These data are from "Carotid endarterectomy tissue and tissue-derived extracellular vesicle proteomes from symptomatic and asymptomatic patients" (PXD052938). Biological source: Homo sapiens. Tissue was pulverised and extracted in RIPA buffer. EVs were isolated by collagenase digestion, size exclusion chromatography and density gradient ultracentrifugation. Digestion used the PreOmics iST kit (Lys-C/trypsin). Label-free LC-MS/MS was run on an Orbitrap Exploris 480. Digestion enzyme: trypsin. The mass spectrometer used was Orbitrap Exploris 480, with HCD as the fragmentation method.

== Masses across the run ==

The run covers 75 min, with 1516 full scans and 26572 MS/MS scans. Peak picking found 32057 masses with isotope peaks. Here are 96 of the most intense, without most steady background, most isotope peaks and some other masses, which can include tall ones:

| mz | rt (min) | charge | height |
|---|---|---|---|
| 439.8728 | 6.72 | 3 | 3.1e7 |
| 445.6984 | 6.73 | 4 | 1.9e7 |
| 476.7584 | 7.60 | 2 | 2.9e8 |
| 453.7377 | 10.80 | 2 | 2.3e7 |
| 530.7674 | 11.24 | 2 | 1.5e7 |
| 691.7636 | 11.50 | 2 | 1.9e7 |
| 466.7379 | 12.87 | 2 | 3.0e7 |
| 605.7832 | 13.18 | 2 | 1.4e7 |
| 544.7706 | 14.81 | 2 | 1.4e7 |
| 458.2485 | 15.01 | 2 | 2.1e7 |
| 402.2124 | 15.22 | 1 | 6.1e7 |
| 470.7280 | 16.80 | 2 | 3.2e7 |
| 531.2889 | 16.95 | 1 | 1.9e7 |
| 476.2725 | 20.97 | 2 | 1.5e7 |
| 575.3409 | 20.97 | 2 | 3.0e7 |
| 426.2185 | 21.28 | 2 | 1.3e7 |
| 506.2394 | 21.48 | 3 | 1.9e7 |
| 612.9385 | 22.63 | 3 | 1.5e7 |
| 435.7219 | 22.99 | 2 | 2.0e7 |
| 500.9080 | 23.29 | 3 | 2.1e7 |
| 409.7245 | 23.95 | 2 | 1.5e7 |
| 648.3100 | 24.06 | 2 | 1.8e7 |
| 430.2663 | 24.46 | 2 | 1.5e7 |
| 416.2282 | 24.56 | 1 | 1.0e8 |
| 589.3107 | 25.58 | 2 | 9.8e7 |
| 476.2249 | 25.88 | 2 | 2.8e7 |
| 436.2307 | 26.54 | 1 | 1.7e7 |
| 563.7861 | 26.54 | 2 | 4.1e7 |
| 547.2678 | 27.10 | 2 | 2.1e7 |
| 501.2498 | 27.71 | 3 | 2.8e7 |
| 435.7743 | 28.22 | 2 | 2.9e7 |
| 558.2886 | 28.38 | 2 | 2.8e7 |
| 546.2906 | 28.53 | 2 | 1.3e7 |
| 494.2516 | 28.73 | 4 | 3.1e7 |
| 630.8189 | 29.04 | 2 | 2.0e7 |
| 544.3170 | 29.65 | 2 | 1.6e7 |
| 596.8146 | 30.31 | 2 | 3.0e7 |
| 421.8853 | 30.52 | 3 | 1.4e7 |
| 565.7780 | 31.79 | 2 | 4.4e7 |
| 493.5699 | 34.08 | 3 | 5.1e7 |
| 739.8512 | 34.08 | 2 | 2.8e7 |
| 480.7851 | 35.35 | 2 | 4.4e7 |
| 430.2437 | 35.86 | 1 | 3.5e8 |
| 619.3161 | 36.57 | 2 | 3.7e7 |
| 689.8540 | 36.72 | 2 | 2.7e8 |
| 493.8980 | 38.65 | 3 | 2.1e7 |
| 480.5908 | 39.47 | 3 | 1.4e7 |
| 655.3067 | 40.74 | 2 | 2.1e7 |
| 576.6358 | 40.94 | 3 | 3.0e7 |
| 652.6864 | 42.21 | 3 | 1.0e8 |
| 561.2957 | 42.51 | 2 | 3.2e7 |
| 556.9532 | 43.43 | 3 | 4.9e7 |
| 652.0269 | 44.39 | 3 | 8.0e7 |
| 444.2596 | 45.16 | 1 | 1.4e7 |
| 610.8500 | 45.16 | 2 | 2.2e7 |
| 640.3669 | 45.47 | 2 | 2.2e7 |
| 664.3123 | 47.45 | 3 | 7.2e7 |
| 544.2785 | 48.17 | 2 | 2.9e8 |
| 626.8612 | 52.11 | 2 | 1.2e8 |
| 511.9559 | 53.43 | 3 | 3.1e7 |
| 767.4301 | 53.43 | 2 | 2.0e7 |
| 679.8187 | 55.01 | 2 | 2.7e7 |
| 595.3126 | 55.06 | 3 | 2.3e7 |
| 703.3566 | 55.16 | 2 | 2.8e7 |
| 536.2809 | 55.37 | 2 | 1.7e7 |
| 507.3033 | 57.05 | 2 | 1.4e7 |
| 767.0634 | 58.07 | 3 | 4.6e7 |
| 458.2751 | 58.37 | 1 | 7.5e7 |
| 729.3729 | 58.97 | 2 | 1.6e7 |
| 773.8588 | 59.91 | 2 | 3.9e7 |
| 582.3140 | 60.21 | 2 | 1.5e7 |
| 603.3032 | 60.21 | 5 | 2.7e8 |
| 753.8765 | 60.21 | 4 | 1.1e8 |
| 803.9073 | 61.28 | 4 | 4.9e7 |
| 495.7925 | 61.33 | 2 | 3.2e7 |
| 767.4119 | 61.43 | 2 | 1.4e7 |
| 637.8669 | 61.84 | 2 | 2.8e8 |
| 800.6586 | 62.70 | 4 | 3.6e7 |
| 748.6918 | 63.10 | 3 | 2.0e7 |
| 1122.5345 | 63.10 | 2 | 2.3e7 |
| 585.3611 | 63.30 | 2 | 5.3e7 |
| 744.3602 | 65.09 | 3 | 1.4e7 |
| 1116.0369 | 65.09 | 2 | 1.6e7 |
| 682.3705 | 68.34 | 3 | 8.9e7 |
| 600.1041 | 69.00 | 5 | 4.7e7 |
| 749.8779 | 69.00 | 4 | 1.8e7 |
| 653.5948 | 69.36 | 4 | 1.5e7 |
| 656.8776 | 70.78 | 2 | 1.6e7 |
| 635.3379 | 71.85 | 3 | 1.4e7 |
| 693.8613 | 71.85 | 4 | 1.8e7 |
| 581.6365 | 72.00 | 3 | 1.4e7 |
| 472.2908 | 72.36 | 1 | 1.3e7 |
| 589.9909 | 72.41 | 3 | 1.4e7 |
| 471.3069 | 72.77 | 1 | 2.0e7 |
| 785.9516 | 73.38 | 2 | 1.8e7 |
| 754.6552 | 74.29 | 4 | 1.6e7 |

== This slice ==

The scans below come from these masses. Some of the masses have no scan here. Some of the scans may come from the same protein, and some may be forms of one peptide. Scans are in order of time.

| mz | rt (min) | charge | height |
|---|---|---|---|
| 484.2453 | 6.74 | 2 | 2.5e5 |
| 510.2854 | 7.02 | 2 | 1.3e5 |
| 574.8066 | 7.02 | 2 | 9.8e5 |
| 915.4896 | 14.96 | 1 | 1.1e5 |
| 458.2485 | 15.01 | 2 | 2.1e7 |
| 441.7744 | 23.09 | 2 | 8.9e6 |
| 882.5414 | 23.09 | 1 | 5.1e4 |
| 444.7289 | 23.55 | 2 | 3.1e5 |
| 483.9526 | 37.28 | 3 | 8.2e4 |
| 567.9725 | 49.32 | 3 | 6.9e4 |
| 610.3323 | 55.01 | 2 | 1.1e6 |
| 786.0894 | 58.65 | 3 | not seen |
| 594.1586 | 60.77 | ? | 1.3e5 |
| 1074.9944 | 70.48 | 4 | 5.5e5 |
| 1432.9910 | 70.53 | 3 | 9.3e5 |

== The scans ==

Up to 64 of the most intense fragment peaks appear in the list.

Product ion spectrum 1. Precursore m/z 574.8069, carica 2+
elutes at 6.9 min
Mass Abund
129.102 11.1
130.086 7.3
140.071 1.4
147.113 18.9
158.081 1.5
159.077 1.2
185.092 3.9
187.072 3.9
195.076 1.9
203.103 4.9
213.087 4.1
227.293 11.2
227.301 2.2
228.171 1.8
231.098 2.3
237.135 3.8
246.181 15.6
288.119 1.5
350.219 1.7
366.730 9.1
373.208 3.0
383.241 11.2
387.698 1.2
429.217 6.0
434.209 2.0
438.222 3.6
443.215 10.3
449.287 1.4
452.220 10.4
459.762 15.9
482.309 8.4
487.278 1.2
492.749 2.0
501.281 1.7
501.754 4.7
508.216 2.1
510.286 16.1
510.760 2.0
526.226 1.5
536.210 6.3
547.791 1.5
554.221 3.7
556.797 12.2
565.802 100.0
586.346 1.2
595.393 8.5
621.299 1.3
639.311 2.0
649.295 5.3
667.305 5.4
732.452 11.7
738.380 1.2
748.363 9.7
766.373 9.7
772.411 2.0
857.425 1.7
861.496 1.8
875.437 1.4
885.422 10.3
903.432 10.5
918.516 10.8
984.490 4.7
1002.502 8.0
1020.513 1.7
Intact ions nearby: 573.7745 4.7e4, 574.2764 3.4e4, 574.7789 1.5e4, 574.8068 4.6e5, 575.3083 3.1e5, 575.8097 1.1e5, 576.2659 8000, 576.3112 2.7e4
Labelled peaks: 147.11 [y_1 +K], 246.18 [y_2 +V], 383.24 [y_3 +H], 482.31 [y_4 +V], 595.39 [y_5 +L], 732.45 [y_6 +H], 366.73 [y_6++], 861.50 [y_7 +E], 918.52 [y_8 +G], 459.76 [y_8++], 510.29 [y_9++ +T], 231.10 [b_2 +ET], 288.12 [b_3 +G], 554.22 [b_5 +EH], 667.31 [b_6 +L], 766.37 [b_7 +V], 903.43 [b_8 +H], 452.22 [b_8++], 1002.50 [b_9 +V], 501.75 [b_9++], 129.10 [y_1-H2O], 130.09 [y_1-NH3], 228.17 [y_2-H2O], 501.28 [y_9-H2O++], 213.09 [b_2-H2O], 536.21 [b_5-H2O], 649.30 [b_6-H2O], 748.36 [b_7-H2O], 885.42 [b_8-H2O], 443.22 [b_8-H2O++], 984.49 [b_9-H2O], 492.75 [b_9-H2O++], 203.10 [a_2], 526.23 [a_5], 639.31 [a_6], 738.38 [a_7], 875.44 [a_8], 565.80 [precursor-H2O++], 159.08 [int(TG)], 187.07 [int(GE)], 237.14 [int(VH)], 350.22 [int(HLV)], 449.29 [int(LVHV)], 487.28 [int(HLVH)]
Suggested sequence: ETGEHLVHVK, near certain, 99%
From: Filamin-A (FLNA, P21333)

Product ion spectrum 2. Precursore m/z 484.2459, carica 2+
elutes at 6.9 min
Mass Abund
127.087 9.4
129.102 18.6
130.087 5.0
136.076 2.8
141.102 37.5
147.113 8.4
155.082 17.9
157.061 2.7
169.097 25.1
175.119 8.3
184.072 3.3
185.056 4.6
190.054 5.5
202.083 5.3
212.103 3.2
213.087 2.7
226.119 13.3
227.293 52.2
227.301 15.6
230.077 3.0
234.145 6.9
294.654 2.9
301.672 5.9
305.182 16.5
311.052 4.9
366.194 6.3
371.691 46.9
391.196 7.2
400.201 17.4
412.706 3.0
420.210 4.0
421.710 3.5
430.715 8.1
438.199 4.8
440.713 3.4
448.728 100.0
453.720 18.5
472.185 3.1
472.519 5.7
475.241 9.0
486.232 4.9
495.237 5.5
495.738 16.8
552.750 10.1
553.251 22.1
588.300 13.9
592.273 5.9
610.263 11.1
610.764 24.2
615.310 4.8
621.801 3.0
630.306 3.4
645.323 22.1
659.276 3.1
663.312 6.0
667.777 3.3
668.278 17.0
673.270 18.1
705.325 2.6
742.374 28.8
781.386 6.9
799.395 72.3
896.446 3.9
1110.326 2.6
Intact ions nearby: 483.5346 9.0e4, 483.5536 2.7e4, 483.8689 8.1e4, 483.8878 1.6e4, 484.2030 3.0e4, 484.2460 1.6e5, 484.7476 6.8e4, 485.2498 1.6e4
Labelled peaks: 147.11 [y_1 +K], 234.15 [y_2 +S], 305.18 [y_3 +A], 420.21 [y_4 +D], 588.30 [y_6 +PA], 294.65 [y_6++], 645.32 [y_7 +G], 742.37 [y_8 +P], 371.69 [y_8++], 799.40 [y_9 +G], 400.20 [y_9++], 896.45 [y_10 +P], 448.73 [y_10++], 169.10 [b_2 +AP], 226.12 [b_3 +G], 663.31 [b_8], 129.10 [y_1-H2O], 130.09 [y_1-NH3], 781.39 [y_9-H2O], 391.20 [y_9-H2O++], 141.10 [a_2], 475.24 [precursor-H2O++], 127.09 [int(PG-CO)], 155.08 [int(PG)], 212.10 [int(GPG)], 438.20 [int(PGPAD)]
Suggested sequence: APGPGPADASK, near certain, 99%
From: Filamin-A (FLNA, P21333)

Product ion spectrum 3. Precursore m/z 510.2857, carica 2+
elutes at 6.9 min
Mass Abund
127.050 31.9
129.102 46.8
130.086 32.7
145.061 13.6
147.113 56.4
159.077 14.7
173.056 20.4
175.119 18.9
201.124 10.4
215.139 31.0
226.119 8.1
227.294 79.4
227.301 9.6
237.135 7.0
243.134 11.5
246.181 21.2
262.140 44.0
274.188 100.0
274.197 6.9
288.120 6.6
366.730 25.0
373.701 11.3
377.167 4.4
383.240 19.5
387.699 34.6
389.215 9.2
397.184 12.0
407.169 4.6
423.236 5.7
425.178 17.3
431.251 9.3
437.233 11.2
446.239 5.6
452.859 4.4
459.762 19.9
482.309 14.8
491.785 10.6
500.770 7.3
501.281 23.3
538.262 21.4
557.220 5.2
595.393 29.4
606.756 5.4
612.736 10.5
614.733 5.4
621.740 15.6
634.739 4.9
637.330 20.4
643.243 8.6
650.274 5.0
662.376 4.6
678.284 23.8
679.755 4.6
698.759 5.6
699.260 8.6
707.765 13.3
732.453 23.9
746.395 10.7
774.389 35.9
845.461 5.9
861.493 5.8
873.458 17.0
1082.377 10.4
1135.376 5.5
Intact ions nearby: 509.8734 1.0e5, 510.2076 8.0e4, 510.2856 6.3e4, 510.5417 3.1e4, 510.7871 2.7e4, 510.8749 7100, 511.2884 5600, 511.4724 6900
Relative to scan 1, this peptide measures about 129.04 Da lighter. The two peak together, so the shorter may have broken off the longer in the ion source. The peaks in common include scan 1's y_2, y_3, y_4, y_5, y_6, y_6++, y_7 and y_8++. Moved by the same mass: that scan's b_3 to 159.08 (b_2 here), b_5 to 425.18 (b_4 here), b_6 to 538.26 (b_5 here), b_7 to 637.33 (b_6 here), b_8 to 774.39 (b_7 here).
Labelled peaks: 147.11 [y_1 +K], 246.18 [y_2 +V], 383.24 [y_3 +H], 482.31 [y_4 +V], 595.39 [y_5 +L], 732.45 [y_6 +H], 366.73 [y_6++], 861.49 [y_7 +E], 431.25 [y_7++], 459.76 [y_8++ +G], 159.08 [b_2 +TG], 288.12 [b_3 +E], 425.18 [b_4 +H], 538.26 [b_5 +L], 637.33 [b_6 +V], 774.39 [b_7 +H], 387.70 [b_7++], 873.46 [b_8 +V], 437.23 [b_8++], 129.10 [y_1-H2O], 130.09 [y_1-NH3], 407.17 [b_4-H2O], 397.18 [a_4], 746.40 [a_7], 845.46 [a_8], 501.28 [precursor-H2O++], 237.14 [int(VH)]
Suggested sequence: TGEHLVHVK, near certain, 99%
From: Filamin-A (FLNA, P21333)

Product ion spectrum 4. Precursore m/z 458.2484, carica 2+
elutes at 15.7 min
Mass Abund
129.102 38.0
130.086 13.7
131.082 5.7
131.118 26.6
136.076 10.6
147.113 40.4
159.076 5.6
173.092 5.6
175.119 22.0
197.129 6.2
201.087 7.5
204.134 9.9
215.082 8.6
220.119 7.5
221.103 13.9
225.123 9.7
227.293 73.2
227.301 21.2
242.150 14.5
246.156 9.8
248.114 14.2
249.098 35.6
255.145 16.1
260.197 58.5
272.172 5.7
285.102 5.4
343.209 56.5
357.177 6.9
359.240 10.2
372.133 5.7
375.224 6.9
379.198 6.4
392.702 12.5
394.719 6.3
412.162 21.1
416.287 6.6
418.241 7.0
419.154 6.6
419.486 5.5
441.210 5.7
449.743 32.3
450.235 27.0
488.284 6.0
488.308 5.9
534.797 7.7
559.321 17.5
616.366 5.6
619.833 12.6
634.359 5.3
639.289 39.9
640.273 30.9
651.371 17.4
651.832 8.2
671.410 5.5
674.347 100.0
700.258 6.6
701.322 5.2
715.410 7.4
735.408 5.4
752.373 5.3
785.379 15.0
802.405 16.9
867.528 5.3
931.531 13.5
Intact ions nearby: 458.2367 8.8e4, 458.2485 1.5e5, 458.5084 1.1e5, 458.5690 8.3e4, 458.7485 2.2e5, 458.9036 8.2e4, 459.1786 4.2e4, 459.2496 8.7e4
Labelled peaks: 175.12 [y_1 +R], 246.16 [y_2 +A], 359.24 [y_3 +I], 488.28 [y_4 +E], 559.32 [y_5 +A], 674.35 [y_6 +D], 802.41 [y_7 +Q], 242.15 [b_2 +LQ], 357.18 [b_3 +D], 785.38 [y_7-NH3], 392.70 [y_7-H2O++], 225.12 [b_2-NH3]
Suggested sequence: LQDAEIAR, near certain, 99%
From: Protein S100-A6 (S100A6, P06703)

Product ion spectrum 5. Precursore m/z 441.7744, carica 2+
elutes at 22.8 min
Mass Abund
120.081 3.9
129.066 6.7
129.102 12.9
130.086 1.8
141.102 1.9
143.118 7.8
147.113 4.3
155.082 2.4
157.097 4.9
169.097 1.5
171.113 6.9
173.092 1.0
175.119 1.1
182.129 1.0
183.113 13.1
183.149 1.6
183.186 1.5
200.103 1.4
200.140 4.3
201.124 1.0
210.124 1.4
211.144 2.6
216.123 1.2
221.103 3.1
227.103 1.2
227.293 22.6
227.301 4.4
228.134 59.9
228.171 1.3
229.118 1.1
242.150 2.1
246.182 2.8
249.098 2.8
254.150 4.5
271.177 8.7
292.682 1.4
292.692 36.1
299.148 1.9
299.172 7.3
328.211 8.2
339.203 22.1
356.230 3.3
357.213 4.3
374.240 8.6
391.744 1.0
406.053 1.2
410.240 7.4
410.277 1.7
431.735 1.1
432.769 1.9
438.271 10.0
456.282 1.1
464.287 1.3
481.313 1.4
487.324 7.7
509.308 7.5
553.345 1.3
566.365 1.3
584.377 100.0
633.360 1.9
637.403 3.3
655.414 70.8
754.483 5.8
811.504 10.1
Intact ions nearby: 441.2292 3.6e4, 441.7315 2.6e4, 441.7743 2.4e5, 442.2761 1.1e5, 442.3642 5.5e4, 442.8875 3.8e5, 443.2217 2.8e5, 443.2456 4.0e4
Labelled peaks: 147.11 [y_1 +K], 246.18 [y_2 +V], 374.24 [y_3 +Q], 487.32 [y_4 +L], 584.38 [y_5 +P], 292.69 [y_5++], 655.41 [y_6 +A], 328.21 [y_6++], 754.48 [y_7 +V], 811.50 [y_8 +G], 129.07 [b_2 +AG], 228.13 [b_3 +V], 299.17 [b_4 +A], 509.31 [b_6 +PL], 129.10 [y_1-H2O], 130.09 [y_1-NH3], 228.17 [y_2-H2O], 356.23 [y_3-H2O], 357.21 [y_3-NH3], 210.12 [b_3-H2O], 200.14 [a_3], 271.18 [a_4], 481.31 [a_6], 432.77 [precursor-H2O++], 141.10 [int(AP-CO)], 143.12 [int(VA-CO)], 157.10 [int(GV)], 169.10 [int(AP)], 171.11 [int(VA)], 183.15 [int(PL-CO)], 211.14 [int(PL)], 242.15 [int(LQ)], 339.20 [int(PLQ)], 410.24 [int(APLQ)], 438.27 [int(PLQV)]
Suggested sequence: AGVAPLQVK, near certain, 99%
From: Filamin-A (FLNA, P21333)

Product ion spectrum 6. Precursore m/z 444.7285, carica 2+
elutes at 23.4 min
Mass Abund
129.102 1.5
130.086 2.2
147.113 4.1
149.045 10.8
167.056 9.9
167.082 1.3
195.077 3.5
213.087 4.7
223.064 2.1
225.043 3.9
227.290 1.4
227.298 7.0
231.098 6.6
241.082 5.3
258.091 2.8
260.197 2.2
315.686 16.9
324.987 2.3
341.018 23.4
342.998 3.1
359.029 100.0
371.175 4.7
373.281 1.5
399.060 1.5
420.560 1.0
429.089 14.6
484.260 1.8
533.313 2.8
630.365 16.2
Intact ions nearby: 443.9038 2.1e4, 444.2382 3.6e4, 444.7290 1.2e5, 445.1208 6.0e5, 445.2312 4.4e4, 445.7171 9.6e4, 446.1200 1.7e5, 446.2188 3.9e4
Labelled peaks: 147.11 [y_1 +K], 260.20 [y_2 +L], 373.28 [y_3 +L], 533.31 [y_4 +C(+57.02)], 630.37 [y_5 +P], 315.69 [y_5++], 129.10 [y_1-H2O], 130.09 [y_1-NH3], 241.08 [b_2-H2O], 231.10 [a_2], 371.18 [int(PC(+57.02)L)], 484.26 [int(PC(+57.02)LL)]
Suggested sequence: EEPC(+57.02)LLK, near certain, 99%
From: Filamin-A (FLNA, P21333) (or a close relative)

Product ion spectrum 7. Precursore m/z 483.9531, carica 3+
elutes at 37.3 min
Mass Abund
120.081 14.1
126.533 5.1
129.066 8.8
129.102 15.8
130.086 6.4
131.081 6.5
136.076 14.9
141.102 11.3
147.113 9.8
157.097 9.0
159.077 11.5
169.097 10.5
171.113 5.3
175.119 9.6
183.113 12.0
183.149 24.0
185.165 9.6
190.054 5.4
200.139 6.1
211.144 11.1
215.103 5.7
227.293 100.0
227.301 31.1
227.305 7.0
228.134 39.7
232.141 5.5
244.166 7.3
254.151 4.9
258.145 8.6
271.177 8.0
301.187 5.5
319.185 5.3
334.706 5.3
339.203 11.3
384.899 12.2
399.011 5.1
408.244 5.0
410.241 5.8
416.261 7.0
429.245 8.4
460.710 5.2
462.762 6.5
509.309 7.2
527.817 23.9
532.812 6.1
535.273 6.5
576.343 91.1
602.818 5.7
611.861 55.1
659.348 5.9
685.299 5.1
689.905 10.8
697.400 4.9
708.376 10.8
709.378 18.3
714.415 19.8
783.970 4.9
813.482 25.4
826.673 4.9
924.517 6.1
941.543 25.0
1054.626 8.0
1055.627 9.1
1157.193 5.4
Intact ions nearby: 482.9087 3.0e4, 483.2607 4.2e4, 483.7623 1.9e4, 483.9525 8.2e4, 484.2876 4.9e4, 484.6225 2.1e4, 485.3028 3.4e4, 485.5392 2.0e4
Relative to scan 5, this peptide measures about 567.30 Da heavier. Recurring here: that scan's b_2, b_3, b_6 and y_1. Moved by the same mass, divided by the ion's charge: that scan's y_2 to 813.48 (y_7 here), y_3 to 941.54 (y_8 here), y_4 to 1054.63 (y_9 here), y_5++ to 576.34 (y_10++ here), y_6++ to 611.86 (y_11++ here).
Labelled peaks: 147.11 [y_1 +K], 244.17 [y_2 +P], 301.19 [y_3 +G], 429.25 [y_4 +Q], 714.42 [y_6 +K(+58.01)V], 813.48 [y_7 +V], 941.54 [y_8 +Q], 1054.63 [y_9 +L], 527.82 [y_9++], 576.34 [y_10++ +P], 611.86 [y_11++ +A], 408.24 [y_11+++], 689.91 [y_13++ +GV], 129.07 [b_2 +AG], 228.13 [b_3 +V], 509.31 [b_6 +APL], 129.10 [y_1-H2O], 130.09 [y_1-NH3], 924.52 [y_8-NH3], 462.76 [y_8-NH3++], 200.14 [a_3], 141.10 [int(AP-CO)], 157.10 [int(GV)], 169.10 [int(AP)], 171.11 [int(VA)], 183.15 [int(PL-CO)], 211.14 [int(PL)], 339.20 [int(PLQ)], 410.24 [int(APLQ)], 1055.63 [y_9 isotope]
Suggested sequence: AGVAPLQVK(+58.01)VQGPK, likely, 75%; anything else, long shot, 25%
From: Filamin-A (FLNA, P21333), if the peptide is right

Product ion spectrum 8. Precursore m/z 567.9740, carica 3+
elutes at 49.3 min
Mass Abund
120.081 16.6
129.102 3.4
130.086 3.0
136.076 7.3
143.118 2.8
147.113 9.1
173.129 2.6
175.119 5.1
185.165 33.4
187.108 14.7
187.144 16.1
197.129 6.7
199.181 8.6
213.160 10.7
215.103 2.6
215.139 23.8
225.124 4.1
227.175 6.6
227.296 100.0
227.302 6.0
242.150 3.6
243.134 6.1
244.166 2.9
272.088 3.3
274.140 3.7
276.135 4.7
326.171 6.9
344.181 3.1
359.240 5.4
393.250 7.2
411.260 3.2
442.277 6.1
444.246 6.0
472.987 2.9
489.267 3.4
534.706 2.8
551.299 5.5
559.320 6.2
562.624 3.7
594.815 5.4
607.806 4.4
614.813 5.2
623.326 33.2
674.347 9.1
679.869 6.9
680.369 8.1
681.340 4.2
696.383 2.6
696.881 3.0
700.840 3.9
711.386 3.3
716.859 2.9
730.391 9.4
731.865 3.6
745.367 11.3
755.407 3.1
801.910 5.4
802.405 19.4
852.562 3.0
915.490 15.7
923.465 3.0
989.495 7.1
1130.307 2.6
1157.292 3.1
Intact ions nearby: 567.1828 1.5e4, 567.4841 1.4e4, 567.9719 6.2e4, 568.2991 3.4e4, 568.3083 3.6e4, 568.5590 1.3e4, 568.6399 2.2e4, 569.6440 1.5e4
Against scan 4, this peptide measures about 786.42 Da heavier. Shared peaks include that scan's y_1, y_3, y_5, y_6 and y_7.
Labelled peaks: 175.12 [y_1 +R], 359.24 [y_3 +IA], 559.32 [y_5 +AE], 674.35 [y_6 +D], 802.41 [y_7 +Q], 915.49 [y_8 +L], 551.30 [y_9++ +K(+58.01)], 594.82 [y_10++ +S], 623.33 [y_11++ +G], 679.87 [y_12++ +I], 730.39 [y_13++ +T], 243.13 [b_2 +EL], 344.18 [b_3 +T], 614.81 [y_11-NH3++], 225.12 [b_2-H2O], 326.17 [b_3-H2O], 215.14 [a_2], 444.25 [int(IGSK(+58.01))], 680.37 [y_12++ isotope]
Suggested sequence: ELTIGSK(+58.01)LQDAEIAR, likely, 75%; anything else, long shot, 25%
From: Protein S100-A6 (S100A6, P06703), if the peptide is right

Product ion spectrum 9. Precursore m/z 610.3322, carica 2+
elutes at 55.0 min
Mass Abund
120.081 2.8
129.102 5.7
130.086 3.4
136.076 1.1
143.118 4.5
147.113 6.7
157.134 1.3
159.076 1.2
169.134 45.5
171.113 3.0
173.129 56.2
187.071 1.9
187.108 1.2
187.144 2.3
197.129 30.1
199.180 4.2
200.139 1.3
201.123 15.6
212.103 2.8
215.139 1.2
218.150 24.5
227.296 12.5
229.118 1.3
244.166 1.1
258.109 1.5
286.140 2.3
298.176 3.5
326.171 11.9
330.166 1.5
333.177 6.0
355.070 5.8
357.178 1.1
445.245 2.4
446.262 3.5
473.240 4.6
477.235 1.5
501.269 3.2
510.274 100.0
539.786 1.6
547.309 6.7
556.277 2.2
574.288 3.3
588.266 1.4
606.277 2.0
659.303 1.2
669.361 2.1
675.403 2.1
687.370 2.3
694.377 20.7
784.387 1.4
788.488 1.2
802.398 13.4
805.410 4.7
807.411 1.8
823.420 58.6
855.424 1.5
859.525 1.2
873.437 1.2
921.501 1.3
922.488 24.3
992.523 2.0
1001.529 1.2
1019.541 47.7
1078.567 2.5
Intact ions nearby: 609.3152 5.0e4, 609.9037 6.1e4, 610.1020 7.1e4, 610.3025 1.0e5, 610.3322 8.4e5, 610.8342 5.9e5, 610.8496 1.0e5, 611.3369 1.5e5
Labelled peaks: 147.11 [y_1 +K], 218.15 [y_2 +A], 333.18 [y_3 +D], 446.26 [y_4 +I], 547.31 [y_5 +T], 694.38 [y_6 +F], 823.42 [y_7 +E], 922.49 [y_8 +V], 1019.54 [y_9 +P], 510.27 [y_9++], 201.12 [b_2 +SL], 298.18 [b_3 +P], 129.10 [y_1-H2O], 130.09 [y_1-NH3], 200.14 [y_2-H2O], 805.41 [y_7-H2O], 1001.53 [y_9-H2O], 501.27 [y_9-H2O++], 173.13 [a_2], 159.08 [int(DA-CO)], 169.13 [int(PV-CO)], 187.07 [int(DA)], 187.14 [int(TI-CO)], 197.13 [int(PV)], 215.14 [int(TI)], 229.12 [int(VE)], 326.17 [int(PVE)], 330.17 [int(TID)], 473.24 [int(PVEF)], 477.24 [int(VEFT)], 574.29 [int(PVEFT)], 687.37 [int(PVEFTI)], 120.08 [immonium F]
Suggested sequence: SLPVEFTIDAK, near certain, 99%
From: Filamin-A (FLNA, P21333)

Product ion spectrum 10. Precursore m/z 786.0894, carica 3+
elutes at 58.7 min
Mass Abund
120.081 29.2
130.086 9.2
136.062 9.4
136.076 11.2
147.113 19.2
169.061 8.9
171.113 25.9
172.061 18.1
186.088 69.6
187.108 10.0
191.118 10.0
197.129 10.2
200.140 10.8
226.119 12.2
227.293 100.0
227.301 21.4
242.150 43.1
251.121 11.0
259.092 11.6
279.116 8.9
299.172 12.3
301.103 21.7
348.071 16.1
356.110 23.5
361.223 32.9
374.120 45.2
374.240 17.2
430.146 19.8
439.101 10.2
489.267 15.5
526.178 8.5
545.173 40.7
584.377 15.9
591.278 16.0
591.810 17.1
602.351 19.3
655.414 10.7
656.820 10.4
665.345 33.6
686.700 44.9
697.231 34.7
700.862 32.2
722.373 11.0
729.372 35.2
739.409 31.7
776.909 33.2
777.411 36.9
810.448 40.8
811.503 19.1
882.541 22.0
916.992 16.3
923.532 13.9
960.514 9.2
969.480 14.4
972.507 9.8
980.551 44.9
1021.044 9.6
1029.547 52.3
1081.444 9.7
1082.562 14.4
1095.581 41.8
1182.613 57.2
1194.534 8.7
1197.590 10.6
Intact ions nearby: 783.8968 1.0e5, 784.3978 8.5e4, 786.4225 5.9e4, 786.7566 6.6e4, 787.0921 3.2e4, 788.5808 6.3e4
Labelled peaks: 147.11 [y_1 +K], 374.24 [y_3 +QV], 584.38 [y_5 +PL], 655.41 [y_6 +A], 811.50 [y_8 +GV], 882.54 [y_9 +A], 916.99 [y_17++], 1029.55 [y_19++ +PQ], 686.70 [y_19+++], 186.09 [b_2 +AN], 299.17 [b_3 +L], 130.09 [y_1-NH3], 972.51 [y_18-NH3++], 1021.04 [y_19-NH3++], 169.06 [b_2-NH3], 120.08 [immonium F]
Suggested sequence: ANLPQSFQVDTSK(+58.01)AGVAPLQVK, long shot, 35%; anything else, likely, 65%
From: Filamin-A (FLNA, P21333), if the peptide is right

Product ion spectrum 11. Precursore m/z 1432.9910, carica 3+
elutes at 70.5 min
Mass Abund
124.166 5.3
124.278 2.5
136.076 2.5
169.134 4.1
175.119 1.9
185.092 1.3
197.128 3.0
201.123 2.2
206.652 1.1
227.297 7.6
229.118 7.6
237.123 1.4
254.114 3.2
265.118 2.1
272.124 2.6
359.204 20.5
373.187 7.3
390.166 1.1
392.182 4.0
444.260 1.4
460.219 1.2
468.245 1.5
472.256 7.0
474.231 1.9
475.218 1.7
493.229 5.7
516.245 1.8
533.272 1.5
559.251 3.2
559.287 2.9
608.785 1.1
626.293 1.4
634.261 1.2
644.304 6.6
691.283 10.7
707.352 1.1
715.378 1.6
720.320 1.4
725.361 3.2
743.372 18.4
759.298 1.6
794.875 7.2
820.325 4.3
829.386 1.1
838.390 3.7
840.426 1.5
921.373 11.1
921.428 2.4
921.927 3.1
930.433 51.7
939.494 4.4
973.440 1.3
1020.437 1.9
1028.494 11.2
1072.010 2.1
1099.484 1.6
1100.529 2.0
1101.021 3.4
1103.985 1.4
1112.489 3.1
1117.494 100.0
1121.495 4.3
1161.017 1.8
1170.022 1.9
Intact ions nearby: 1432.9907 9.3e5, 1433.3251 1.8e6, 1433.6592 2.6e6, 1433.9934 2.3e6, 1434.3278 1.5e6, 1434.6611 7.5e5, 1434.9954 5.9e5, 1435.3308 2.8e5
Labelled peaks: 175.12 [y_1 +R], 359.20 [y_3 +PS], 474.23 [y_4 +D], 634.26 [y_5 +C(+57.02)], 691.28 [y_6 +G], 820.33 [y_7 +E], 921.37 [y_8 +T], 1020.44 [y_9 +V], 1117.49 [y_10 +P], 559.25 [y_10++], 608.79 [y_11++ +V], 794.88 [y_14++ +PFQ], 838.39 [y_15++ +S], 930.43 [y_17++ +PS], 1028.49 [y_19++ +PV], 1072.01 [y_20++ +S], 1100.53 [y_21++ +G], 229.12 [b_2 +VE], 392.18 [b_3 +Y], 493.23 [b_4 +T], 1121.50 [b_20++], 1170.02 [b_21++ +P], 1099.48 [y_10-H2O], 829.39 [y_15-H2O++], 921.43 [y_17-H2O++], 921.93 [y_17-NH3++], 475.22 [b_4-H2O], 1112.49 [b_20-H2O++], 1161.02 [b_21-H2O++], 201.12 [a_2], 169.13 [int(PV-CO)], 185.09 [int(SP)], 197.13 [int(PV)], 237.12 [int(YT-CO)], 254.11 [int(PSS-H2O)], 265.12 [int(YT)], 272.12 [int(PSS)], 373.19 [int(PFQ)], 390.17 [int(PYE)], 460.22 [int(SPFQ)], 468.25 [int(PVPSS)], 472.26 [int(PFQV)], 516.25 [int(PSSPF)], 644.30 [int(PSSPFQ)], 136.08 [immonium Y], 1101.02 [y_21++ isotope]
Suggested sequence: VEYTPYEEGLHSVDVTYDGSPVPSSPFQVPVTEGC(+57.02)DPSR, near certain, 99%
From: Filamin-A (FLNA, P21333)

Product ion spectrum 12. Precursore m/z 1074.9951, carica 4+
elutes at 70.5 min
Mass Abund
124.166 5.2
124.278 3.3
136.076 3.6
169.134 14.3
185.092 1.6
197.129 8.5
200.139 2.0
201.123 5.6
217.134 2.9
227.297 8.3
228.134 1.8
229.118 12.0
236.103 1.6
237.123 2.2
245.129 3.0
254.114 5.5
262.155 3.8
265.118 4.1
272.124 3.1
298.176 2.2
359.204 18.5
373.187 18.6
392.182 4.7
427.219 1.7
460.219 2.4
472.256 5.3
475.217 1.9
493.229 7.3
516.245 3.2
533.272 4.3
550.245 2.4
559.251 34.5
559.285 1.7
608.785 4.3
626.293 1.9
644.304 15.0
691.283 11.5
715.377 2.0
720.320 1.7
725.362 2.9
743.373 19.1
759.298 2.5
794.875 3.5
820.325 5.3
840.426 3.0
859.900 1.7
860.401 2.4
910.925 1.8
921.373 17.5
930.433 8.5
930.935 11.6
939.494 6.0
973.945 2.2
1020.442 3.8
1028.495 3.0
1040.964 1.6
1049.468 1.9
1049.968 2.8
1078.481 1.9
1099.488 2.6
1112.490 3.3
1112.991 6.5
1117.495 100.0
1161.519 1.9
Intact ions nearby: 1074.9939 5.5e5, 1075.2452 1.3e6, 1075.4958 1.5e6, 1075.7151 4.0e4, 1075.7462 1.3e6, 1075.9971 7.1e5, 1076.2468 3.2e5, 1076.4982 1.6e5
Same neutral mass as scan 11, in a different charge state and at about the same time. The peaks in common include scan 11's y_8, y_9, y_10, y_10++, y_11++, y_14++, y_17++ and y_19++.
Labelled peaks: 359.20 [y_3 +PSR], 691.28 [y_6 +GC(+57.02)D], 820.33 [y_7 +E], 921.37 [y_8 +T], 1020.44 [y_9 +V], 1117.50 [y_10 +P], 559.25 [y_10++], 608.79 [y_11++ +V], 794.88 [y_14++ +PFQ], 930.43 [y_17++ +PSS], 1028.50 [y_19++ +PV], 229.12 [b_2 +VE], 392.18 [b_3 +Y], 493.23 [b_4 +T], 859.90 [b_15++], 1049.47 [b_18++ +TYD], 1099.49 [y_10-H2O], 550.25 [y_10-H2O++], 475.22 [b_4-H2O], 1112.49 [b_20-H2O++], 201.12 [a_2], 169.13 [int(PV-CO)], 185.09 [int(SP)], 197.13 [int(PV)], 200.14 [int(QV-CO)], 217.13 [int(PF-CO)], 228.13 [int(QV)], 237.12 [int(YT-CO)], 245.13 [int(PF)], 254.11 [int(PSS-H2O)], 265.12 [int(YT)], 272.12 [int(PSS)], 298.18 [int(PVT)], 373.19 [int(PFQ)], 427.22 [int(PVTE)], 460.22 [int(SPFQ)], 472.26 [int(PFQV)], 516.25 [int(PSSPF)], 644.30 [int(PSSPFQ)], 136.08 [immonium Y], 860.40 [b_15++ isotope], 930.94 [y_17++ isotope], 1049.97 [b_18++ isotope], 1112.99 [b_20-H2O++ isotope]
Suggested sequence: VEYTPYEEGLHSVDVTYDGSPVPSSPFQVPVTEGC(+57.02)DPSR, very likely, 90%
From: Filamin-A (FLNA, P21333)

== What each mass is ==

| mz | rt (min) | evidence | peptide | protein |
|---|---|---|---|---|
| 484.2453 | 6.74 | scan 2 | APGPGPADASK | FLNA |
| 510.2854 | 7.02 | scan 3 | TGEHLVHVK | FLNA |
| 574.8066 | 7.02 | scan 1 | ETGEHLVHVK | FLNA |
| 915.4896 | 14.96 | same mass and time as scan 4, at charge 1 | LQDAEIAR | S100A6 |
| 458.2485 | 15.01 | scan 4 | LQDAEIAR | S100A6 |
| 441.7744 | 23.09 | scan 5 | AGVAPLQVK | FLNA |
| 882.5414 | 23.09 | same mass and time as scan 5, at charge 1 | AGVAPLQVK | FLNA |
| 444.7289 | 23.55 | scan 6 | EEPC(+57.02)LLK | FLNA (or a close relative) |
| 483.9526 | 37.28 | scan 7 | AGVAPLQVK(+58.01)VQGPK (uncertain) | FLNA, if the peptide is right |
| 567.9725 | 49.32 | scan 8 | ELTIGSK(+58.01)LQDAEIAR (uncertain) | S100A6, if the peptide is right |
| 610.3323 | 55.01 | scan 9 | SLPVEFTIDAK | FLNA |
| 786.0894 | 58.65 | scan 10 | ANLPQSFQVDTSK(+58.01)AGVAPLQVK (only a guess) | FLNA, if the peptide is right |
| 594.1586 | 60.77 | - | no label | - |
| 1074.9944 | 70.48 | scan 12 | VEYTPYEEGLHSVDVTYDGSPVPSSPFQVPVTEGC(+57.02)DPSR | FLNA |
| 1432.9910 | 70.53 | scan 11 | VEYTPYEEGLHSVDVTYDGSPVPSSPFQVPVTEGC(+57.02)DPSR | FLNA |

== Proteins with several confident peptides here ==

- Scans 1, 2, 3, 5, 6, 9, 11 and 12: 7 peptides of Filamin-A (FLNA, P21333). These scans cover residues 1319-1357, 1478-1486, 1563-1573, 1994-2000, 2015-2024 and 2549-2559 of its 2647 residues. 1 of the peptides could also come from a close relative. Scans 7 and 10 may belong here too.